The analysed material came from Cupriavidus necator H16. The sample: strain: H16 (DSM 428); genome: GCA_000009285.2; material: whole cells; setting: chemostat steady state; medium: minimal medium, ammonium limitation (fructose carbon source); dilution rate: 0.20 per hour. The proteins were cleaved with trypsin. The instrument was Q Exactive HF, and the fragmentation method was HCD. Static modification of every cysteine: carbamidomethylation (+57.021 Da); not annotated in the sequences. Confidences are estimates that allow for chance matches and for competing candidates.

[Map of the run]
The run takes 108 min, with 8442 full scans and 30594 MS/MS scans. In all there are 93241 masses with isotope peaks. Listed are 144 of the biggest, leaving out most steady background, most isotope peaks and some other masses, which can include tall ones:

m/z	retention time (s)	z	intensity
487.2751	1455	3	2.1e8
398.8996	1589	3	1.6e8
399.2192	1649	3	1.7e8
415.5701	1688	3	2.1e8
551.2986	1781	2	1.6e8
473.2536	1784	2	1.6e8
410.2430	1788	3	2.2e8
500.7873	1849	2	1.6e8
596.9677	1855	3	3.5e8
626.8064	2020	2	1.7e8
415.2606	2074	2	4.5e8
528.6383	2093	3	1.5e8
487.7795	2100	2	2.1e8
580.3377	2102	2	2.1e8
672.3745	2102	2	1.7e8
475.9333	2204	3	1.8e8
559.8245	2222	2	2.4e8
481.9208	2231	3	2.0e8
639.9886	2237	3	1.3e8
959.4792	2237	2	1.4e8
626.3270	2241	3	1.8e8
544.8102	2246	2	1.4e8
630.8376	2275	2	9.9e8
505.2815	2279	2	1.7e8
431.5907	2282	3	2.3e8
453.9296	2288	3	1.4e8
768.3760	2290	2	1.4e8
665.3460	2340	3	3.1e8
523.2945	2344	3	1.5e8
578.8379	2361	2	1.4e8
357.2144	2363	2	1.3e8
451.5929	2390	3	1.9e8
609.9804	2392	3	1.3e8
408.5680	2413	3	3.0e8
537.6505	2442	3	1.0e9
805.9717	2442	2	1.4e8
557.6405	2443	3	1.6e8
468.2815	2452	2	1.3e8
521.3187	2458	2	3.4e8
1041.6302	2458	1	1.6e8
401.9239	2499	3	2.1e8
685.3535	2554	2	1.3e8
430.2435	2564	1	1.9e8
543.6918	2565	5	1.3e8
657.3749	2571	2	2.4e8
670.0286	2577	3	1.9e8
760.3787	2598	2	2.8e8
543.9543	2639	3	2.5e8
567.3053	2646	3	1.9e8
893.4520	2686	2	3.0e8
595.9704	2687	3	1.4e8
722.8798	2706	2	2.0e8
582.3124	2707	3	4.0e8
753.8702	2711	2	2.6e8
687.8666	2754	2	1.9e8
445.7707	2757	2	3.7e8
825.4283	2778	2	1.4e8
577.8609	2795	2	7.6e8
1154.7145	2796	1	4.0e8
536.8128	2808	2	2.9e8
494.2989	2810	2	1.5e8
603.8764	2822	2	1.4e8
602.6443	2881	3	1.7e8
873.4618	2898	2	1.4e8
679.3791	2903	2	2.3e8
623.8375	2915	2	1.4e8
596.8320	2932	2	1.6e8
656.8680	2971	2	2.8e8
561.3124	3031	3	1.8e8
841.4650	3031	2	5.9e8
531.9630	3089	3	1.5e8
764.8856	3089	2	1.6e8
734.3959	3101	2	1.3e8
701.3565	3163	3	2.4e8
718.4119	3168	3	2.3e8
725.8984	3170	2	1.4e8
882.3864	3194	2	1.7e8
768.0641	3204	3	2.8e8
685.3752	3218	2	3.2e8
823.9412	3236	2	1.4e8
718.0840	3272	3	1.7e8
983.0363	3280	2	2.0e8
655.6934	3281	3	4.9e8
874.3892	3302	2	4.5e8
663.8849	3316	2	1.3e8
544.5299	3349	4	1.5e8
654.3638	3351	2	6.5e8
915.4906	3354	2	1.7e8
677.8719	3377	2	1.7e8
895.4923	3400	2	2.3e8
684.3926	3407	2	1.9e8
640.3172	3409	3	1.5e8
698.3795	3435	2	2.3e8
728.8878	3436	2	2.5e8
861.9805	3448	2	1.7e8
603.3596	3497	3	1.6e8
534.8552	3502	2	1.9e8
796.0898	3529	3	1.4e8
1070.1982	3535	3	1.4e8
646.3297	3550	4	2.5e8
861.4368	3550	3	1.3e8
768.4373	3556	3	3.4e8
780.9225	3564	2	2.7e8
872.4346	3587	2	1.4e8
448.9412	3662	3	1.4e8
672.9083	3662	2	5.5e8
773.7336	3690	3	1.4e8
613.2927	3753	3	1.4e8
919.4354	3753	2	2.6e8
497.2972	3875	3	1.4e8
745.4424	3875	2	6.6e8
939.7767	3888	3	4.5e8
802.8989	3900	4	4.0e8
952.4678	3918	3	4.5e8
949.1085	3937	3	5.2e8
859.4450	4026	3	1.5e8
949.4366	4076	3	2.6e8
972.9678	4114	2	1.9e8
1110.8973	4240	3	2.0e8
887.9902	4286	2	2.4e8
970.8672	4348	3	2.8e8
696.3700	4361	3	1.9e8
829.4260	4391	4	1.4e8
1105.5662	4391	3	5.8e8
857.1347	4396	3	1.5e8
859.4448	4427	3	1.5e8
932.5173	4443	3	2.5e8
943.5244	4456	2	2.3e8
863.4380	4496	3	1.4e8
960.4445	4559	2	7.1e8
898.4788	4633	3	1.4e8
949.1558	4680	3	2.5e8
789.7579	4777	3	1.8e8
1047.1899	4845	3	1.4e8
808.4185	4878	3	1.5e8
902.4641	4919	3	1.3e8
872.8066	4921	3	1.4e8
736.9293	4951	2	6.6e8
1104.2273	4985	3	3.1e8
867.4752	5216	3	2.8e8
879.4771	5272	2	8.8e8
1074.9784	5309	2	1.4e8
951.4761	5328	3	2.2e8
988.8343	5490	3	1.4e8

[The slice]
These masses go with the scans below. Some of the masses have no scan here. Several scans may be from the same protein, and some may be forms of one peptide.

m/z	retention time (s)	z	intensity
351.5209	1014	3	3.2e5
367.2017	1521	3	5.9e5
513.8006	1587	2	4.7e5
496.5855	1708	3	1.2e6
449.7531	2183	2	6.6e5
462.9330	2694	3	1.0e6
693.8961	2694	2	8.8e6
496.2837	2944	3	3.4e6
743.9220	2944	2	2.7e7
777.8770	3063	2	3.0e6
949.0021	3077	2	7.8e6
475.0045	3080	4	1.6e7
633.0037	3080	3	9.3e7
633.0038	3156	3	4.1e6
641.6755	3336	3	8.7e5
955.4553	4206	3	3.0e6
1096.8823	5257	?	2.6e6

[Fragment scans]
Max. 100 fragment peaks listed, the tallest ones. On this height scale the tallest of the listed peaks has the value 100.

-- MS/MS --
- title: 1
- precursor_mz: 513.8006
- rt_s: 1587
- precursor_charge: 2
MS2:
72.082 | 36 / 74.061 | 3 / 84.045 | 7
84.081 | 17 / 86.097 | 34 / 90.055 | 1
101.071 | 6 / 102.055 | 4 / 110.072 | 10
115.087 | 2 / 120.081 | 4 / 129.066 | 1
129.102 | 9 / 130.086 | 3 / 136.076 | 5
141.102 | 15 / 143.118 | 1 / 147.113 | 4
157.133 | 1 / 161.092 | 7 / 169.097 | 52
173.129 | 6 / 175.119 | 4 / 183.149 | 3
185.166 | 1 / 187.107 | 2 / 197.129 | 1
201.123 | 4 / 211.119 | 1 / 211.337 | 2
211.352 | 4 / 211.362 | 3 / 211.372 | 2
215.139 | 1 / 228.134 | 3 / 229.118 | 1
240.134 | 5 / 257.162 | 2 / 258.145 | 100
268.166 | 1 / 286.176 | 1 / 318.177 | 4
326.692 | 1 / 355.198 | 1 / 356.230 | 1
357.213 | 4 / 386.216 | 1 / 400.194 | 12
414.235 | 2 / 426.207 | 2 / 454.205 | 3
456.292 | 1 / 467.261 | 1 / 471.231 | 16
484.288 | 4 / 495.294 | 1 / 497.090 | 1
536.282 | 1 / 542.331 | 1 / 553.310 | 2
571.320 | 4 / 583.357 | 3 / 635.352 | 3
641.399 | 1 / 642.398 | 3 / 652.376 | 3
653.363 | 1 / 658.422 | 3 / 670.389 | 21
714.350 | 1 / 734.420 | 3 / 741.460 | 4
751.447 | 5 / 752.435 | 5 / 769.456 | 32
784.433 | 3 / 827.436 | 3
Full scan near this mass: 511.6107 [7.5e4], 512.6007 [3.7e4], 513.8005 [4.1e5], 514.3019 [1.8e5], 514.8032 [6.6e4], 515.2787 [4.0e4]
Fragment ions: 72.082: immonium V | 84.045: immonium Q-NH3 | 84.081: immonium K-NH3 | 90.055: y1 | 101.071: immonium Q | 141.102: internal PA-CO | 161.092: y2 | 169.097: internal PA | 187.107: internal VS | 197.129: internal VP | 228.134: internal QV | 240.134: b2-NH3 | 257.162: b2 | 258.145: y3 | 268.166: internal VPA | 286.176: internal VSV | 326.692: b6-H2O++ | 357.213: y4 | 414.235: internal QVSV | 456.292: a4 | 467.261: b4-NH3 | 484.288: b4 | 553.310: b5-H2O | 571.320: b5 | 642.398: a6 | 652.376: b6-H2O | 653.363: b6-NH3 | 670.389: b6 | 741.460: a7 | 751.447: b7-H2O | 752.435: b7-NH3 | 769.456: b7
Top candidate: KQQVSVVPAA
Certainty: 0.99

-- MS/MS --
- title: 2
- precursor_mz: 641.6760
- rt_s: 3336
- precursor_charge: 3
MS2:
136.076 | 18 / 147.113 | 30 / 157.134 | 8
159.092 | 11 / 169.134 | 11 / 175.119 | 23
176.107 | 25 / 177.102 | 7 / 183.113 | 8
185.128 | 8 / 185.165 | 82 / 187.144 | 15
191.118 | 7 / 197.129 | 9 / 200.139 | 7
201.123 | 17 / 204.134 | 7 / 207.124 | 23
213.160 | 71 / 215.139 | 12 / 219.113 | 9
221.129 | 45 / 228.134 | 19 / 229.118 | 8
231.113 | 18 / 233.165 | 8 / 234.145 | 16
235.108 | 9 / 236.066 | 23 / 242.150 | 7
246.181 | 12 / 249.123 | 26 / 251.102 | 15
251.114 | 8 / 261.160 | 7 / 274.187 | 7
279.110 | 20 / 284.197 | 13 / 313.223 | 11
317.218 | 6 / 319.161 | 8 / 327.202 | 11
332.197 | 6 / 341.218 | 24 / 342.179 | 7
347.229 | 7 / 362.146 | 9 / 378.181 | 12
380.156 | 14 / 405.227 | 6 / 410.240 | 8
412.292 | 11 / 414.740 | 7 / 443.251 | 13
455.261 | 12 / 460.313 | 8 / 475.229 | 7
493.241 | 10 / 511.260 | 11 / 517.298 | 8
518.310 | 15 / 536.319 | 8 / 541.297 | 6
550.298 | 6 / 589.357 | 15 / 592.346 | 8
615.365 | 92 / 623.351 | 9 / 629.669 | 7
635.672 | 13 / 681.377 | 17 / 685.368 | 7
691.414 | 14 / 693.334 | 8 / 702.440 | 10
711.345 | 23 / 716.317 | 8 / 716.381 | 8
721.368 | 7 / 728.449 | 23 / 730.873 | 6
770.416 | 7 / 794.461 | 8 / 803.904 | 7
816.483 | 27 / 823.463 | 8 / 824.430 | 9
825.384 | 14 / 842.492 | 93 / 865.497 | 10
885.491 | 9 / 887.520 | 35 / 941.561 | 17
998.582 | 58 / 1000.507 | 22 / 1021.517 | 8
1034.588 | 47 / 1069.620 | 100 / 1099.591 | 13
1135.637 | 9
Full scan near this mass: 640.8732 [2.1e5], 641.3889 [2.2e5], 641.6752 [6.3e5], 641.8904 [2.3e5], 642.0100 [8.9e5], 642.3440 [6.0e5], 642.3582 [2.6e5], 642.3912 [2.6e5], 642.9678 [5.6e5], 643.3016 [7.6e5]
Fragment ions: 147.113: y1 | 246.181: y2 | 251.114: a2 | 279.110: b2 | 317.218: y3 | 362.146: b3-H2O | 380.156: b3 | 414.740: y7++ | 443.251: y8++ | 475.229: b4-H2O | 493.241: b4 | 541.297: y10-H2O++ | 550.298: y10++ | 592.346: y5 | 635.672: precursor-H2O+++ | 691.414: y6 | 693.334: b6-H2O | 711.345: b6 | 721.368: b13-H2O++ | 803.904: b14++ | 824.430: b7 | 885.491: y8 | 1099.591: y10
Top candidate: (+26)-DHTLFALVDGHVQFAVK
Certainty: 0.80

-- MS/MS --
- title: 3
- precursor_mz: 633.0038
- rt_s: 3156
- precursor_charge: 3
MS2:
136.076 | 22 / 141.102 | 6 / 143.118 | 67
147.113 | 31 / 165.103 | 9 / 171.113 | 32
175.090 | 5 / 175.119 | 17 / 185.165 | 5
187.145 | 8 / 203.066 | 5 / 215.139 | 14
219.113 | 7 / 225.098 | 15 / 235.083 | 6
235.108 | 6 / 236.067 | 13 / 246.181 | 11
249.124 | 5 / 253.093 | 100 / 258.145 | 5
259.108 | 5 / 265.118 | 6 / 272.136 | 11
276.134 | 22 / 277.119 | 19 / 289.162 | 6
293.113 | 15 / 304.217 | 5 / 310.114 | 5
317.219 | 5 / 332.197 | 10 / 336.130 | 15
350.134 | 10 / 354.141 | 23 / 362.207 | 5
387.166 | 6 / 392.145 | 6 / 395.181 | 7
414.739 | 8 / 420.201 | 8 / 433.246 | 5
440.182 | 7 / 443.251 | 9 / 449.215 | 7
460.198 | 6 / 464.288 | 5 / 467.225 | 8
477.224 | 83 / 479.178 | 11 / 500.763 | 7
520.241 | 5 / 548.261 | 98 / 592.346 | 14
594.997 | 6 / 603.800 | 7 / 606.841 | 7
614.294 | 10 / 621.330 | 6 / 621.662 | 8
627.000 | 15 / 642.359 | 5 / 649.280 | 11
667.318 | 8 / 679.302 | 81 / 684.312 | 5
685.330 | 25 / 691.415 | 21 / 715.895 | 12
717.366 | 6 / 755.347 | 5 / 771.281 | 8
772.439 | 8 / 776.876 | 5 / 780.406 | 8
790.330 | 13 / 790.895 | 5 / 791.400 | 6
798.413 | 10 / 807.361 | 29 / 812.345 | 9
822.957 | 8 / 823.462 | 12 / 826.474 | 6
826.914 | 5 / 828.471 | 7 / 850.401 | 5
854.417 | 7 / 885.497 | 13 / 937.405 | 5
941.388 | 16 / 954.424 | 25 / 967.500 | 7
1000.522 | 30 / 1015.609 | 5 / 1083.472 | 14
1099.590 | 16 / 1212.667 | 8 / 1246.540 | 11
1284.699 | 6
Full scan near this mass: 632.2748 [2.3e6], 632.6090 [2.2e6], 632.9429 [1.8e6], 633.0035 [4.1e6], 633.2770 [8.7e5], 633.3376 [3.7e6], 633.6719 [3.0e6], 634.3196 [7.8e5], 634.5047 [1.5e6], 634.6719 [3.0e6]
Fragment ions: 147.113: y1 | 225.098: a2 | 235.083: b2-H2O | 246.181: y2 | 253.093: b2 | 310.114: internal DGH | 317.219: y3 | 332.197: internal LFA | 336.130: b3-H2O | 354.141: b3 | 362.207: internal TLF | 414.739: y7++ | 433.246: internal TLFA | 443.251: y8++ | 449.215: b4-H2O | 464.288: y4 | 467.225: b4 | 500.763: y9++ | 592.346: y5 | 603.800: b11++ | 606.841: y11++ | 614.294: b5 | 627.000: precursor-H2O+++ | 642.359: y12++ | 667.318: b6-H2O | 685.330: b6 | 691.415: y6 | 715.895: y13++ | 717.366: b13++ | 772.439: y14++ | 780.406: b7-H2O | 790.895: b14++ | 791.400: b14++ M+1 | 798.413: b7 | 822.957: y15++ | 823.462: y15++ M+1 | 828.471: y7 | 885.497: y8 | 1000.522: y9 | 1099.590: y10 | 1212.667: y11
Top candidate: DHTLFALVDGHVQFAVK
Certainty: 0.99
Probable second peptide in the scan: AVSDFEYEFQMAGMNR (3+), giving 171.113: b2 | 175.119: y1 | 258.145: b3 | 289.162: y2 | 420.201: y3 | 477.224: y4 | 520.241: b5 | 548.261: y5 | 649.280: b6 | 679.302: y6 | 807.361: y7 | 812.345: b7 | 941.388: b8 | 954.424: y8 | 1083.472: y9 | 1246.540: y10

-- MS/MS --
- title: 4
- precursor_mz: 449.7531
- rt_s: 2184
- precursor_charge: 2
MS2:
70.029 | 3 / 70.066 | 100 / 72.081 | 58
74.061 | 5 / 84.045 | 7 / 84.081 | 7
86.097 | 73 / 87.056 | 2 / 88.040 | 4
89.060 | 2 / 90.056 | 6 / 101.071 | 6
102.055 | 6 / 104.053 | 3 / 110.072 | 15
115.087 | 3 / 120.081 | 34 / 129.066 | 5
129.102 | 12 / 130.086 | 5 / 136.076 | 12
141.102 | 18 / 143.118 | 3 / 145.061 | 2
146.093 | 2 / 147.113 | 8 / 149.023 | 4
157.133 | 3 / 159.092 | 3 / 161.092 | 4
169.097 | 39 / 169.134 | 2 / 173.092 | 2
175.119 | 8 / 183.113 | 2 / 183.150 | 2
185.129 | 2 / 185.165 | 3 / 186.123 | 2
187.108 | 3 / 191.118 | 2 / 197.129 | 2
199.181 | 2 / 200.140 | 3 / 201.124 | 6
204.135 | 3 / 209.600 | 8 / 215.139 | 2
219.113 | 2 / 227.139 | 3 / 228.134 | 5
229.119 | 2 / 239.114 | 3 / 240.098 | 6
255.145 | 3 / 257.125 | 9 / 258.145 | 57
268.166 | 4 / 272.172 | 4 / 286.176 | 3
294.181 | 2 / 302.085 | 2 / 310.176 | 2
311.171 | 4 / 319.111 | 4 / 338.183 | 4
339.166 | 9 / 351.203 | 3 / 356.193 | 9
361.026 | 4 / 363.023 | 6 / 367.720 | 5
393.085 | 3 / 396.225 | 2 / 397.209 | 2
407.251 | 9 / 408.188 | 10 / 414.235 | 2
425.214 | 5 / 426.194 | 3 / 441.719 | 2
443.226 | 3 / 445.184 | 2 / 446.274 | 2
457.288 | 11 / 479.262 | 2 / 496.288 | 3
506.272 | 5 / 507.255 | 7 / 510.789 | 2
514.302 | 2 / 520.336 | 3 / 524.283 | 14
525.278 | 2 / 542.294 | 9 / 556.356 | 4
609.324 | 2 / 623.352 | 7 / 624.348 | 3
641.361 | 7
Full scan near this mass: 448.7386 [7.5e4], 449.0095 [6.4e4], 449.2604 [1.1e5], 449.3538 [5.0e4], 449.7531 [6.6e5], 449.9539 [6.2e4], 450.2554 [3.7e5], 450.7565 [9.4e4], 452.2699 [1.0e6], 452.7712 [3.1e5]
Compared with scan 1, the neutral mass is about 128.10 Da lighter. Recurring here: scan 1's y1, y2 and y3. Shifted by that mass: that scan's b4 to 356.193 (b3 here), b5 to 443.226 (b4 here), b6 to 542.294 (b5 here), b7 to 641.361 (b6 here).
Fragment ions: 70.066: immonium P | 72.081: immonium V | 84.045: immonium Q-NH3 | 90.056: y1 | 101.071: a1 | 141.102: internal PA-CO | 161.092: y2 | 169.097: internal PA | 169.134: internal VP-CO | 187.108: internal VS | 197.129: internal VP | 200.140: internal QV-CO | 228.134: internal QV | 239.114: b2-H2O | 240.098: b2-NH3 | 257.125: b2 | 258.145: y3 | 268.166: internal VPA | 286.176: internal VSV | 338.183: b3-H2O | 339.166: b3-NH3 | 356.193: b3 | 414.235: internal QVSV | 425.214: b4-H2O | 426.194: b4-NH3 | 443.226: b4 | 514.302: a5 | 524.283: b5-H2O | 542.294: b5 | 623.352: b6-H2O | 641.361: b6
Top candidate: QQVSVVPAA
Certainty: 0.99

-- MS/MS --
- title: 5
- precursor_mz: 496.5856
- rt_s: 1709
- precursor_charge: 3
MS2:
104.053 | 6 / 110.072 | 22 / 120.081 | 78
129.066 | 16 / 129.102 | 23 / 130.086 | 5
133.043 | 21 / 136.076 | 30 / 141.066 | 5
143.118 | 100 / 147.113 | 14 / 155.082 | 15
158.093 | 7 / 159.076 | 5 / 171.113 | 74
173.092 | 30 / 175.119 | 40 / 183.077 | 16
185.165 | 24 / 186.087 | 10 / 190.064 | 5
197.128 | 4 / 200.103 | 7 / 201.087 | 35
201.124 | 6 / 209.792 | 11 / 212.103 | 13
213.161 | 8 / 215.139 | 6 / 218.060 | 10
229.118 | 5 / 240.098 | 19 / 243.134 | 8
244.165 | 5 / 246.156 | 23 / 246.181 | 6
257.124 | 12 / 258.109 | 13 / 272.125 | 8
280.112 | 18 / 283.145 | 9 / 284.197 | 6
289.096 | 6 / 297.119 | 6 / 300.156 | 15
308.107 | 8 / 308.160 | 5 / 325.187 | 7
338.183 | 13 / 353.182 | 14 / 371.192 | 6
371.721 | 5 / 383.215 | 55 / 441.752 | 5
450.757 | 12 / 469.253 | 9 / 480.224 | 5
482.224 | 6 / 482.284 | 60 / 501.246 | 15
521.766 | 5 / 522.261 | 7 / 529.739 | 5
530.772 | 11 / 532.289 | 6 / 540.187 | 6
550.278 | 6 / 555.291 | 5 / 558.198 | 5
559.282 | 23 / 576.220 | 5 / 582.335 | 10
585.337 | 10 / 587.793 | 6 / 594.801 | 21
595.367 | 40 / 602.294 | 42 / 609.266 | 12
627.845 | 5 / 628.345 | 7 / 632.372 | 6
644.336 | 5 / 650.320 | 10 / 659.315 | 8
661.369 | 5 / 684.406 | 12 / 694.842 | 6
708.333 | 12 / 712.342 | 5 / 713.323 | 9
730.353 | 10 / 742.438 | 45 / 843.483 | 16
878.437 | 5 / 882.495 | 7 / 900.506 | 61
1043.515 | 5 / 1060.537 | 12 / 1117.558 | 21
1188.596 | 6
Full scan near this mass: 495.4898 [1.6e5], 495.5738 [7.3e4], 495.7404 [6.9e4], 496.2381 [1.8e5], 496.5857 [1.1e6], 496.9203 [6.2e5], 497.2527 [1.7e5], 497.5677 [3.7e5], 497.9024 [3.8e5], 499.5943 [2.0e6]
Fragment ions: 110.072: immonium H | 120.081: immonium F | 129.066: internal AG | 133.043: immonium C(cam) | 141.066: internal GT-H2O | 143.118: a2 | 158.093: y1-NH3 | 159.076: internal GT | 171.113: b2 | 173.092: internal AE-CO | 175.119: y1 | 183.077: internal AE-H2O | 185.165: internal IV-CO | 190.064: internal GC-CO | 201.087: internal AE | 213.161: internal IV | 218.060: internal GC | 240.098: internal EAG-H2O | 246.156: y2 | 258.109: internal EAG | 272.125: internal AEA | 289.096: internal AGC | 300.156: b3 | 353.182: b4-H2O | 371.192: b4 | 371.721: y6++ | 383.215: y3 | 441.752: y8-H2O++ | 450.757: y8++ | 482.284: y4 | 521.766: y9-H2O++ | 522.261: y9-NH3++ | 530.772: y9++ | 550.278: y10-H2O++ | 559.282: y10++ | 594.801: y11++ | 595.367: y5 | 650.320: y12-H2O++ | 694.842: y13++ | 742.438: y6 | 843.483: y7 | 882.495: y8-H2O | 900.506: y8 | 1043.515: y9-NH3 | 1060.537: y9 | 1117.558: y10 | 1188.596: y11
Top candidate: VAEAGCGTFIVHAR
Certainty: 0.99

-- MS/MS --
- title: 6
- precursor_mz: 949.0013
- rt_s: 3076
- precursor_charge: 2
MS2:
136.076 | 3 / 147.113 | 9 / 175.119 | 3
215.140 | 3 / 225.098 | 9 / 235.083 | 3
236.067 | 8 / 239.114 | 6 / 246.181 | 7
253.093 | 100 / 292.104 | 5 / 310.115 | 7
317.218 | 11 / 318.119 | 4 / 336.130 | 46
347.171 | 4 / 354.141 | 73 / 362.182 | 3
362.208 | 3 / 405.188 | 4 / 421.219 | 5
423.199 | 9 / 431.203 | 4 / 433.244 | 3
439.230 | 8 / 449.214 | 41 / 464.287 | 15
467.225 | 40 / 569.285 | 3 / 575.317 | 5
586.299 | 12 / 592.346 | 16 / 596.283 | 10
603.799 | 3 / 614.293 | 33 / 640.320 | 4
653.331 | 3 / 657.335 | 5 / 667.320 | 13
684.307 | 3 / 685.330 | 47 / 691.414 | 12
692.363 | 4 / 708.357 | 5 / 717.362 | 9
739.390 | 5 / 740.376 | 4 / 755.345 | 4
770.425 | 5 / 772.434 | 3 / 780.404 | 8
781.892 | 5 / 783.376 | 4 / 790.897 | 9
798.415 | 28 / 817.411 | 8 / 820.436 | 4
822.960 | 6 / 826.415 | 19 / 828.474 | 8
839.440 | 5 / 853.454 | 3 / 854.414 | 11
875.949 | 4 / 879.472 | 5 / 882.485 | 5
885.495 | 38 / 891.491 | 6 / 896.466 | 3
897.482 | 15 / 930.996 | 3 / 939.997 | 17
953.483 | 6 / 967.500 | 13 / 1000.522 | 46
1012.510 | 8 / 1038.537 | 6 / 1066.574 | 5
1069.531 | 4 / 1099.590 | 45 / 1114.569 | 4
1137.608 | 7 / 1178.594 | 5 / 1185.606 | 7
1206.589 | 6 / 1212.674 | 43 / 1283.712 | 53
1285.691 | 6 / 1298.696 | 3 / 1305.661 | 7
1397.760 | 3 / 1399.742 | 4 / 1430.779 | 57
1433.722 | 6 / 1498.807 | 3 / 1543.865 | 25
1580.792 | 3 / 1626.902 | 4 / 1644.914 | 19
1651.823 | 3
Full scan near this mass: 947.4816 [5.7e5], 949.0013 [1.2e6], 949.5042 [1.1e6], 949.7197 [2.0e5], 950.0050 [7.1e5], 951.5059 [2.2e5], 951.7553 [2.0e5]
Same neutral mass as scan 3, at another charge. Shared peaks include scan 3's y6, y7, y8, y9, y10, y11, y14++ and y15++.
Fragment ions: 147.113: y1 | 215.140: internal TL | 225.098: a2 | 235.083: b2-H2O | 239.114: internal HT | 246.181: y2 | 253.093: b2 | 310.115: internal DGH | 317.218: y3 | 336.130: b3-H2O | 347.171: internal QFA | 354.141: b3 | 362.208: internal TLF | 433.244: internal TLFA | 439.230: a4 | 449.214: b4-H2O | 464.287: y4 | 467.225: b4 | 575.317: y5-NH3 | 586.299: a5 | 592.346: y5 | 596.283: b5-H2O | 603.799: b11++ | 614.293: b5 | 653.331: b12++ | 657.335: a6 | 667.320: b6-H2O | 685.330: b6 | 691.414: y6 | 708.357: b13-H2O++ | 717.362: b13++ | 770.425: a7 | 772.434: y14++ | 780.404: b7-H2O | 781.892: b14-H2O++ | 790.897: b14++ | 798.415: b7 | 817.411: b15-H2O++ | 822.960: y15++ | 826.415: b15++ | 828.474: y7 | 875.949: b16++ | 879.472: b8-H2O | 882.485: y16-H2O++ | 885.495: y8 | 891.491: y16++ | 897.482: b8 | 939.997: precursor-H2O++ | 1000.522: y9 | 1012.510: b9 | 1069.531: b10 | 1099.590: y10 | 1178.594: a11 | 1206.589: b11 | 1212.674: y11 | 1283.712: y12 | 1305.661: b12 | 1430.779: y13 | 1433.722: b13 | 1543.865: y14 | 1580.792: b14 | 1626.902: y15-H2O | 1644.914: y15 | 1651.823: b15
Top candidate: DHTLFALVDGHVQFAVK
Certainty: 0.99

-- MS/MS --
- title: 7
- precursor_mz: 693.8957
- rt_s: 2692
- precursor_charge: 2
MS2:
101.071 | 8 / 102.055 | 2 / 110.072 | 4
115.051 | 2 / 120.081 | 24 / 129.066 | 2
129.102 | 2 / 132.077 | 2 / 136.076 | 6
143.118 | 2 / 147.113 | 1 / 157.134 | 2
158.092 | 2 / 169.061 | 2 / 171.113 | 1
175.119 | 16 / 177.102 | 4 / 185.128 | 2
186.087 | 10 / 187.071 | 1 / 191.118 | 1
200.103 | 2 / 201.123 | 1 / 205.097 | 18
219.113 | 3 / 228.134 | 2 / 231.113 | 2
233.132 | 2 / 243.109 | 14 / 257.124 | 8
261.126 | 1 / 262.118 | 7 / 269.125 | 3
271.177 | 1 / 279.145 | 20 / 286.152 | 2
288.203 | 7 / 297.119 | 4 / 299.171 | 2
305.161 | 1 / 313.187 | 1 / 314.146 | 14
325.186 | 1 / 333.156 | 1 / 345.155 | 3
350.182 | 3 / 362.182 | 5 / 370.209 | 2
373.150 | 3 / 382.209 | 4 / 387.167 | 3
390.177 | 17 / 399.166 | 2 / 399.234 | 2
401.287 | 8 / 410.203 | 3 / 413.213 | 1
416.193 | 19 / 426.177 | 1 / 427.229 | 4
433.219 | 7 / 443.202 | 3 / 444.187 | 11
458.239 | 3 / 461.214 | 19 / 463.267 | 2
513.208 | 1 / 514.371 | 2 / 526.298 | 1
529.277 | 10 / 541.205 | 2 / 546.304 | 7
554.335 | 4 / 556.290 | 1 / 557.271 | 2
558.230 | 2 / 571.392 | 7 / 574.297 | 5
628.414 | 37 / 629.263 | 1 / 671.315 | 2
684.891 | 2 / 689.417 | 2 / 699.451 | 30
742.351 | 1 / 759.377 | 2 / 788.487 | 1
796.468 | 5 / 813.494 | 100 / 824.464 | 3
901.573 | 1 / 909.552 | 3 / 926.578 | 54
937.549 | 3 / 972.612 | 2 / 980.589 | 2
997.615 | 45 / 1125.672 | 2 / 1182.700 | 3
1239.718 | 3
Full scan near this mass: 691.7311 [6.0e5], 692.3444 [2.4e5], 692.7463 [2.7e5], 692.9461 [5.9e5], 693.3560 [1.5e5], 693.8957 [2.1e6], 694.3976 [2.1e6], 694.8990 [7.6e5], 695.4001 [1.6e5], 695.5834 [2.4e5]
Fragment ions: 101.071: immonium Q | 115.051: internal GG | 120.081: immonium F | 129.066: internal AG | 143.118: internal GI-CO | 157.134: internal AI-CO | 158.092: y1-NH3 | 171.113: internal GI | 175.119: y1 | 177.102: a2 | 185.128: internal AI | 186.087: internal GQ | 200.103: internal QA | 205.097: b2 | 228.134: internal IN | 243.109: internal GGQ | 257.124: internal GQA | 262.118: b3 | 271.177: y2-NH3 | 288.203: y2 | 299.171: internal AIN | 313.187: internal QAI | 314.146: internal GGQA | 362.182: a4 | 370.209: internal GQAI | 373.150: b4-NH3 | 390.177: b4 | 401.287: y3 | 427.229: internal QAIN | 433.219: a5 | 443.202: b5-H2O | 444.187: b5-NH3 | 461.214: b5 | 514.371: y4 | 546.304: a6 | 556.290: b6-H2O | 557.271: b6-NH3 | 571.392: y5 | 574.297: b6 | 628.414: y6 | 671.315: b7-NH3 | 684.891: precursor-H2O++ | 699.451: y7 | 742.351: b8-NH3 | 759.377: b8 | 796.468: y8-NH3 | 813.494: y8 | 909.552: y9-NH3 | 926.578: y9 | 980.589: y10-NH3 | 997.615: y10 | 1125.672: y11 | 1182.700: y12 | 1239.718: y13
Top candidate: FGGQAINAGGIIIR
Certainty: 0.99

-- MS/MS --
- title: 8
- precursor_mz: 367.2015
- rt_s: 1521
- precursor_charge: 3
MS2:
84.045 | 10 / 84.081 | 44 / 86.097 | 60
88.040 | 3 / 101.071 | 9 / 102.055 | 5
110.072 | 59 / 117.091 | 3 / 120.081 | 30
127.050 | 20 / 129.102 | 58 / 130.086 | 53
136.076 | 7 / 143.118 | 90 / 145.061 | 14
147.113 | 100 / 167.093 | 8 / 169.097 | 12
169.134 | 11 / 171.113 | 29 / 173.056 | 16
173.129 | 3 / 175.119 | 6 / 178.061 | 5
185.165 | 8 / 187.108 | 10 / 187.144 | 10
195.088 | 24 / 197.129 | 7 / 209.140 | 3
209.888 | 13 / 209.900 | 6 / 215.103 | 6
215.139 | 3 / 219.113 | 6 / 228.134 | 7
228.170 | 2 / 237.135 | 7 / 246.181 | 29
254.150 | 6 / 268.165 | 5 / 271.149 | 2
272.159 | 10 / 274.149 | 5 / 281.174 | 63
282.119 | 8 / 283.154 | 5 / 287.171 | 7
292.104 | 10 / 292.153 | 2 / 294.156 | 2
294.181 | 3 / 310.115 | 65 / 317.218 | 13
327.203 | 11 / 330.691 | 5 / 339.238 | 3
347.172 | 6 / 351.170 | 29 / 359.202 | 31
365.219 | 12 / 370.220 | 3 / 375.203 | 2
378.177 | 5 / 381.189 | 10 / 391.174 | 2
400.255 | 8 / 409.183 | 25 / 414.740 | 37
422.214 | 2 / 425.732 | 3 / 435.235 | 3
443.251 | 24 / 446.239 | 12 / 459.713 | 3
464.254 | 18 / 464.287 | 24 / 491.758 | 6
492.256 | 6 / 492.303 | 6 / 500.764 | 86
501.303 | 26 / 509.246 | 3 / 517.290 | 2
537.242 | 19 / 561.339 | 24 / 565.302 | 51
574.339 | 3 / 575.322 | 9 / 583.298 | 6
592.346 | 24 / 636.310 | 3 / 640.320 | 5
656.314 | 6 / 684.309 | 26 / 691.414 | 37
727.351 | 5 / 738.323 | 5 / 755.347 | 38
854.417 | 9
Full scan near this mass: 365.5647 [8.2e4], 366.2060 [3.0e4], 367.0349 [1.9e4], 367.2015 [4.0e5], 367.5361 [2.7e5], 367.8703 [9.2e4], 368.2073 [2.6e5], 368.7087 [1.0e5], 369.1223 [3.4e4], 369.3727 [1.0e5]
Relative to scan 6, this peptide measures about 797.41 Da lighter. The peaks in common include scan 6's y1, y2, y3, y4, y5 and y6. Shifted by that mass: scan 6's b9 to 215.103 (b2 here), b11 to 409.183 (b4 here), b13 to 636.310 (b6 here), b15 to 854.417 (b8 here).
Fragment ions: 84.045: immonium Q-NH3 | 84.081: immonium K-NH3 | 88.040: immonium D | 101.071: immonium Q | 110.072: immonium H | 120.081: immonium F | 129.102: y1-H2O | 130.086: y1-NH3 | 147.113: y1 | 187.108: a2 | 215.103: b2 | 228.170: y2-H2O | 246.181: y2 | 294.156: internal GHV | 310.115: internal DGH | 317.218: y3 | 347.172: internal QFA | 375.203: internal VQF | 381.189: a4 | 391.174: b4-H2O | 409.183: b4 | 414.740: y7++ | 422.214: internal GHVQ | 443.251: y8++ | 446.239: internal VQFA | 464.287: y4 | 491.758: y9-H2O++ | 492.256: y9-NH3++ | 500.764: y9++ | 575.322: y5-NH3 | 592.346: y5 | 636.310: b6 | 691.414: y6 | 854.417: b8
Top candidate: VDGHVQFAVK
Certainty: 0.99

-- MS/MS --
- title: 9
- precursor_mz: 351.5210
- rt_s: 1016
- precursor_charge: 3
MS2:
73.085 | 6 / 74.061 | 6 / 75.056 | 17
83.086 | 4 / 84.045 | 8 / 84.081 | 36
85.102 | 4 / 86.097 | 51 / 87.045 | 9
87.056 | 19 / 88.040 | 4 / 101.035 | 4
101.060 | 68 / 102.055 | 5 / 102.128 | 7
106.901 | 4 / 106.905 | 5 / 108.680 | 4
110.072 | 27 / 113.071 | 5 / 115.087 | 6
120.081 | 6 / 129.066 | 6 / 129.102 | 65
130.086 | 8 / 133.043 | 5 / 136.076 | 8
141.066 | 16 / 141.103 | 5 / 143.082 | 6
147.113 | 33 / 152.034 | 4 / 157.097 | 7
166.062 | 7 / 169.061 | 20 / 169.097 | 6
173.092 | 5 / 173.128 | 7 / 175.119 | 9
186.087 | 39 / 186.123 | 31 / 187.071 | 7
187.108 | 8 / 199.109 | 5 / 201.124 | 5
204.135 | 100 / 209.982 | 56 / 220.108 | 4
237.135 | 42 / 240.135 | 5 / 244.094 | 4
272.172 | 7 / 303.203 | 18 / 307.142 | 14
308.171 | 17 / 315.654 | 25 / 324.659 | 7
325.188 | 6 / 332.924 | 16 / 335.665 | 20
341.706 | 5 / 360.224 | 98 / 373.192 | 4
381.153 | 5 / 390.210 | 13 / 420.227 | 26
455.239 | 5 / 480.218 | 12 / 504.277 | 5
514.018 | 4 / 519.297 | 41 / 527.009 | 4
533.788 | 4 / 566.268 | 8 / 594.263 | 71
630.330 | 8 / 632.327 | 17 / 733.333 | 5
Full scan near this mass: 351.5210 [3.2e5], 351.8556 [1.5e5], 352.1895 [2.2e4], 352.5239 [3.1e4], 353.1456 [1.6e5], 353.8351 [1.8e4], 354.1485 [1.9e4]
Fragment ions: 74.061: y1++ | 84.081: immonium K-NH3 | 87.056: immonium N | 88.040: immonium D | 110.072: immonium H | 129.102: y1-H2O | 130.086: y1-NH3 | 147.113: y1 | 186.123: y2-H2O | 187.108: y2-NH3 | 204.135: y2 | 237.135: b2 | 244.094: internal AGD | 303.203: y3 | 308.171: b3 | 360.224: y4 | 373.192: y8++ | 381.153: internal HAGD | 480.218: b5 | 566.268: a6 | 594.263: b6 | 733.333: b8-NH3
Top candidate: VHAGDNVGVGK
Certainty: 0.99

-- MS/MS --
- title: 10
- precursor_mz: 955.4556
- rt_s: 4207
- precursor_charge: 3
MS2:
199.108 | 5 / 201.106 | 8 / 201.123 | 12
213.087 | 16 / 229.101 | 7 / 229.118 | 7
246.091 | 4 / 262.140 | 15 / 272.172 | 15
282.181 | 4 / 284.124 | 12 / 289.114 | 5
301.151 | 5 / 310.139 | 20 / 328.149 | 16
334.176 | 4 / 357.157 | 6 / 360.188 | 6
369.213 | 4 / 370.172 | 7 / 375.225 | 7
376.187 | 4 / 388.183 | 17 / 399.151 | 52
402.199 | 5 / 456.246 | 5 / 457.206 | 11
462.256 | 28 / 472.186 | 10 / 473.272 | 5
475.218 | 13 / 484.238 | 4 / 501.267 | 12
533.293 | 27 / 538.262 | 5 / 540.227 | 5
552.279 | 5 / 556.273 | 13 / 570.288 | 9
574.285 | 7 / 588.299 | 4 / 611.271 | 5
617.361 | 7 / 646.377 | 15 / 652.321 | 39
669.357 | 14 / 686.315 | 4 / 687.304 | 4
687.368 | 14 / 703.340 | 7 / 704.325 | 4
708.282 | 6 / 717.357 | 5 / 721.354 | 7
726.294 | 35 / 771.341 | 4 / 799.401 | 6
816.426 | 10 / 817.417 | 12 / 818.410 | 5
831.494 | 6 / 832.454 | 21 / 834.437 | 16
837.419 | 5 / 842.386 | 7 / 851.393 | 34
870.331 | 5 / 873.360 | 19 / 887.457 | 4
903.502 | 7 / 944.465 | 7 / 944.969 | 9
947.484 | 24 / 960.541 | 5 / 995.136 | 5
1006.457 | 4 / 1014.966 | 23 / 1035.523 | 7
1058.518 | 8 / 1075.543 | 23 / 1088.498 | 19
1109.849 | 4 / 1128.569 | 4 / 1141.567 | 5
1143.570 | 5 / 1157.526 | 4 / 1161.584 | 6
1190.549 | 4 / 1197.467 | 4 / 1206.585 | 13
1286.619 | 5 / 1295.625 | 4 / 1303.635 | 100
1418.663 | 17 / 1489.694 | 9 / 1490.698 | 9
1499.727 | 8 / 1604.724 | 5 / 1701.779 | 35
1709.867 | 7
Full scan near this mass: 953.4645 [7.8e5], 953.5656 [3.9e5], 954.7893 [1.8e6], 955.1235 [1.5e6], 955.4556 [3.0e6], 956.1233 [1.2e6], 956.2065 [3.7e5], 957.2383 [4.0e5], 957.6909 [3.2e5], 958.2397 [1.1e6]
Fragment ions: no assignments
Top candidate: unassigned

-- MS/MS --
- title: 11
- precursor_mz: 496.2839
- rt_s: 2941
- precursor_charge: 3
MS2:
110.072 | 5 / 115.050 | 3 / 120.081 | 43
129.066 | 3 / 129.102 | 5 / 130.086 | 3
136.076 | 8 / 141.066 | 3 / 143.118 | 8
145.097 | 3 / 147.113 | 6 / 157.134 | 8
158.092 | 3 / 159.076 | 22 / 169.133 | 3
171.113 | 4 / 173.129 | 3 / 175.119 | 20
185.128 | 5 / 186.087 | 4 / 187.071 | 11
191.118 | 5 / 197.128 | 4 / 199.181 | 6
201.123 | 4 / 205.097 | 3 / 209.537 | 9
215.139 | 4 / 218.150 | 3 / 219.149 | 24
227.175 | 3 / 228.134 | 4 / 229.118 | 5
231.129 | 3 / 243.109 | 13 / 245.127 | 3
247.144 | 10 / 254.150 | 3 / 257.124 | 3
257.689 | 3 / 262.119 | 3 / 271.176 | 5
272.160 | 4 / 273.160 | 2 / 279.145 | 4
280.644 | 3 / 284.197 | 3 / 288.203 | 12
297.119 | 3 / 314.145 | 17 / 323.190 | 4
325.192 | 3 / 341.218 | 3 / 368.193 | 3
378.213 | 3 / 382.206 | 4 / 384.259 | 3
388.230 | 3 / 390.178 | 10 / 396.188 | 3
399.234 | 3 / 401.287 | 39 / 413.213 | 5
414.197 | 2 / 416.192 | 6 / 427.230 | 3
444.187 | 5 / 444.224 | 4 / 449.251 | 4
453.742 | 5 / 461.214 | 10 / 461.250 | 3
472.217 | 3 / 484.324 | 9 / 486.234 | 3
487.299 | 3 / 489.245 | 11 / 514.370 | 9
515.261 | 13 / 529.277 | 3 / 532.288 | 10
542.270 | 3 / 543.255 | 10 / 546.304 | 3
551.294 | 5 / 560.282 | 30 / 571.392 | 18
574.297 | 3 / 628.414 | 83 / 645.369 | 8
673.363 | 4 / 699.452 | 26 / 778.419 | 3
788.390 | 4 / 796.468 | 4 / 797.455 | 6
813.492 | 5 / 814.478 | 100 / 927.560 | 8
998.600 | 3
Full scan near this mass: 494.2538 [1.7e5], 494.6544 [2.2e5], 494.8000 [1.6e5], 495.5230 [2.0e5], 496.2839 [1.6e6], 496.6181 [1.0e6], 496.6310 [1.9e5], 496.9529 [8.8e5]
Relative to scan 7, this peptide measures about 100.05 Da heavier. The peaks in common include that scan's y1, y2, y3, y4, y5, y6 and y7.
Fragment ions: 115.050: internal GG | 120.081: immonium F | 129.066: internal AG | 143.118: internal GI-CO | 157.134: internal AI-CO | 158.092: y1-NH3 | 159.076: internal N(deam)A-CO | 171.113: internal GI | 175.119: y1 | 185.128: internal AI | 186.087: internal GQ | 187.071: internal N(deam)A | 199.181: internal II-CO | 201.123: internal IN(deam)-CO | 205.097: internal FG | 219.149: a2 | 227.175: internal II | 228.134: internal GGI | 229.118: internal IN(deam) | 243.109: internal GGQ | 247.144: b2 | 257.124: internal GQA | 257.689: y4++ | 262.119: internal FGG | 271.176: y2-NH3 | 284.197: internal GII | 288.203: y2 | 314.145: internal GGQA | 341.218: internal GGII | 384.259: y3-NH3 | 390.178: internal FGGQ | 401.287: y3 | 461.250: a5 | 472.217: b5-NH3 | 489.245: b5 | 514.370: y4 | 532.288: a6 | 542.270: b6-H2O | 543.255: b6-NH3 | 560.282: b6 | 571.392: y5 | 628.414: y6 | 645.369: a7 | 673.363: b7 | 699.452: y7 | 788.390: b8 | 797.455: y8-NH3 | 814.478: y8 | 927.560: y9 | 998.600: y10
Top candidate: VFGGQAIN(deam)AGGIIIR
Certainty: 0.99

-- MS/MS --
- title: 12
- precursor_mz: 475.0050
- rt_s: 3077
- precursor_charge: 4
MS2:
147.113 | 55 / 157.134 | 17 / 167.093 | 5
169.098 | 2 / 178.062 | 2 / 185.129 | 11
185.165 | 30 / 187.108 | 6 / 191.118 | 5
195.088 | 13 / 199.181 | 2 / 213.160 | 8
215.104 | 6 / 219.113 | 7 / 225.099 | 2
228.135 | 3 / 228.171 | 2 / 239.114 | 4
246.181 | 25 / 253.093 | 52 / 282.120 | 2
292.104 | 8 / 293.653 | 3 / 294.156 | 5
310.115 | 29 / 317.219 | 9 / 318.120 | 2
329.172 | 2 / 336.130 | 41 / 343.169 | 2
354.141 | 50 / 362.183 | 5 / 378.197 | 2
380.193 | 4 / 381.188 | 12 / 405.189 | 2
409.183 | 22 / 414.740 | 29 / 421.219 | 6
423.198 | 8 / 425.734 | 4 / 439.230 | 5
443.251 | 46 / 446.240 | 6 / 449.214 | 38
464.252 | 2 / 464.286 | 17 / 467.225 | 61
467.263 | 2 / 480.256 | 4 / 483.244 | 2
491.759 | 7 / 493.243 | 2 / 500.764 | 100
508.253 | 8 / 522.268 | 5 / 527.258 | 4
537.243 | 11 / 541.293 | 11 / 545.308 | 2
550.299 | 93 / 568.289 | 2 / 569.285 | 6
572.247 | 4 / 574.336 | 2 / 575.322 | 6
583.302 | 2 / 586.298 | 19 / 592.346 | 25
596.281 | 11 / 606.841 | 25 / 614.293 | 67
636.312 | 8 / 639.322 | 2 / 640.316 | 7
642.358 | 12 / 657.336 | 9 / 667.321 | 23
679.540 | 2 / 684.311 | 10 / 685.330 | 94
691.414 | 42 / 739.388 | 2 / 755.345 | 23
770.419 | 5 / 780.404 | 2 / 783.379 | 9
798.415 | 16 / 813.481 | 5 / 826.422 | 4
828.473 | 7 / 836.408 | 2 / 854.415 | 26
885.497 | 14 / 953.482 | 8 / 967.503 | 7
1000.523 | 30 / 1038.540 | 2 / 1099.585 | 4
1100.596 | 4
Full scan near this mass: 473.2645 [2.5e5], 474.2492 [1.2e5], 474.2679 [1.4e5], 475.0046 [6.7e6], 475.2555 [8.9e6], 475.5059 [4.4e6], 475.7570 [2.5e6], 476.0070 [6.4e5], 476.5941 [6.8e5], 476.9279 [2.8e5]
Same neutral mass as scan 3, in a different charge state. Recurring here: that scan's y7++, y8, y8++, y9, y9++, y10, y11++ and y12++.
Fragment ions: 147.113: y1 | 157.134: internal AL-CO | 167.093: internal GH-CO | 185.129: internal AL | 185.165: internal LV-CO | 187.108: internal VD-CO | 191.118: internal FA-CO | 195.088: internal GH | 213.160: internal LV | 215.104: internal VD | 219.113: internal FA | 225.099: a2 | 228.135: internal VQ | 228.171: y2-H2O | 239.114: internal HT | 246.181: y2 | 253.093: b2 | 294.156: internal GHV | 310.115: internal DGH | 317.219: y3 | 336.130: b3-H2O | 343.169: b6++ | 354.141: b3 | 409.183: internal VDGH | 414.740: y7++ | 439.230: a4 | 443.251: y8++ | 446.240: internal VQFA | 449.214: b4-H2O | 464.286: y4 | 467.225: b4 | 491.759: y9-H2O++ | 500.764: y9++ | 541.293: y10-H2O++ | 550.299: y10++ | 575.322: y5-NH3 | 586.298: a5 | 592.346: y5 | 596.281: b5-H2O | 606.841: y11++ | 614.293: b5 | 642.358: y12++ | 657.336: a6 | 667.321: b6-H2O | 685.330: b6 | 691.414: y6 | 770.419: a7 | 780.404: b7-H2O | 798.415: b7 | 826.422: b15++ | 828.473: y7 | 885.497: y8 | 1000.523: y9 | 1099.585: y10 | 1100.596: y10 M+1
Top candidate: DHTLFALVDGHVQFAVK
Certainty: 0.99

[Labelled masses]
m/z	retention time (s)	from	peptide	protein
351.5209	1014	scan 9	VHAGDNVGVGK	rpmA
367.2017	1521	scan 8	VDGHVQFAVK	rpmA
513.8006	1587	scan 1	KQQVSVVPAA	rpmA
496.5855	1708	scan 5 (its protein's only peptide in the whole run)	VAEAGCGTFIVHAR	dus2 (rests on one peptide)
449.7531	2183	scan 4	QQVSVVPAA	rpmA
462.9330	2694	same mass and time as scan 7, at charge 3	FGGQAINAGGIIIR	rpmA
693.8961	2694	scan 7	FGGQAINAGGIIIR	rpmA
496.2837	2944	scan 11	VFGGQAIN(deam)AGGIIIR	rpmA
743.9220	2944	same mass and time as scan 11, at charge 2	VFGGQAIN(deam)AGGIIIR	rpmA
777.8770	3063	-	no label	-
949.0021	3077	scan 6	DHTLFALVDGHVQFAVK	rpmA
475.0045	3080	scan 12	DHTLFALVDGHVQFAVK	rpmA
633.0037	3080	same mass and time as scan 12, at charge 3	DHTLFALVDGHVQFAVK	rpmA
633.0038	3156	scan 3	DHTLFALVDGHVQFAVK	rpmA
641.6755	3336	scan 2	(+26)-DHTLFALVDGHVQFAVK (uncertain)	rpmA, if the peptide is right
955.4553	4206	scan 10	no label	-
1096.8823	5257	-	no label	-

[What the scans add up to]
- Scans 1, 3, 4, 6, 7, 8, 9, 11 and 12: 7 peptides of Large ribosomal subunit protein bL27 (rpmA, Q0K6P5). These scans cover residues 25-39, 45-72 and 77-86 of its 86 residues. Scan 2 may belong here too.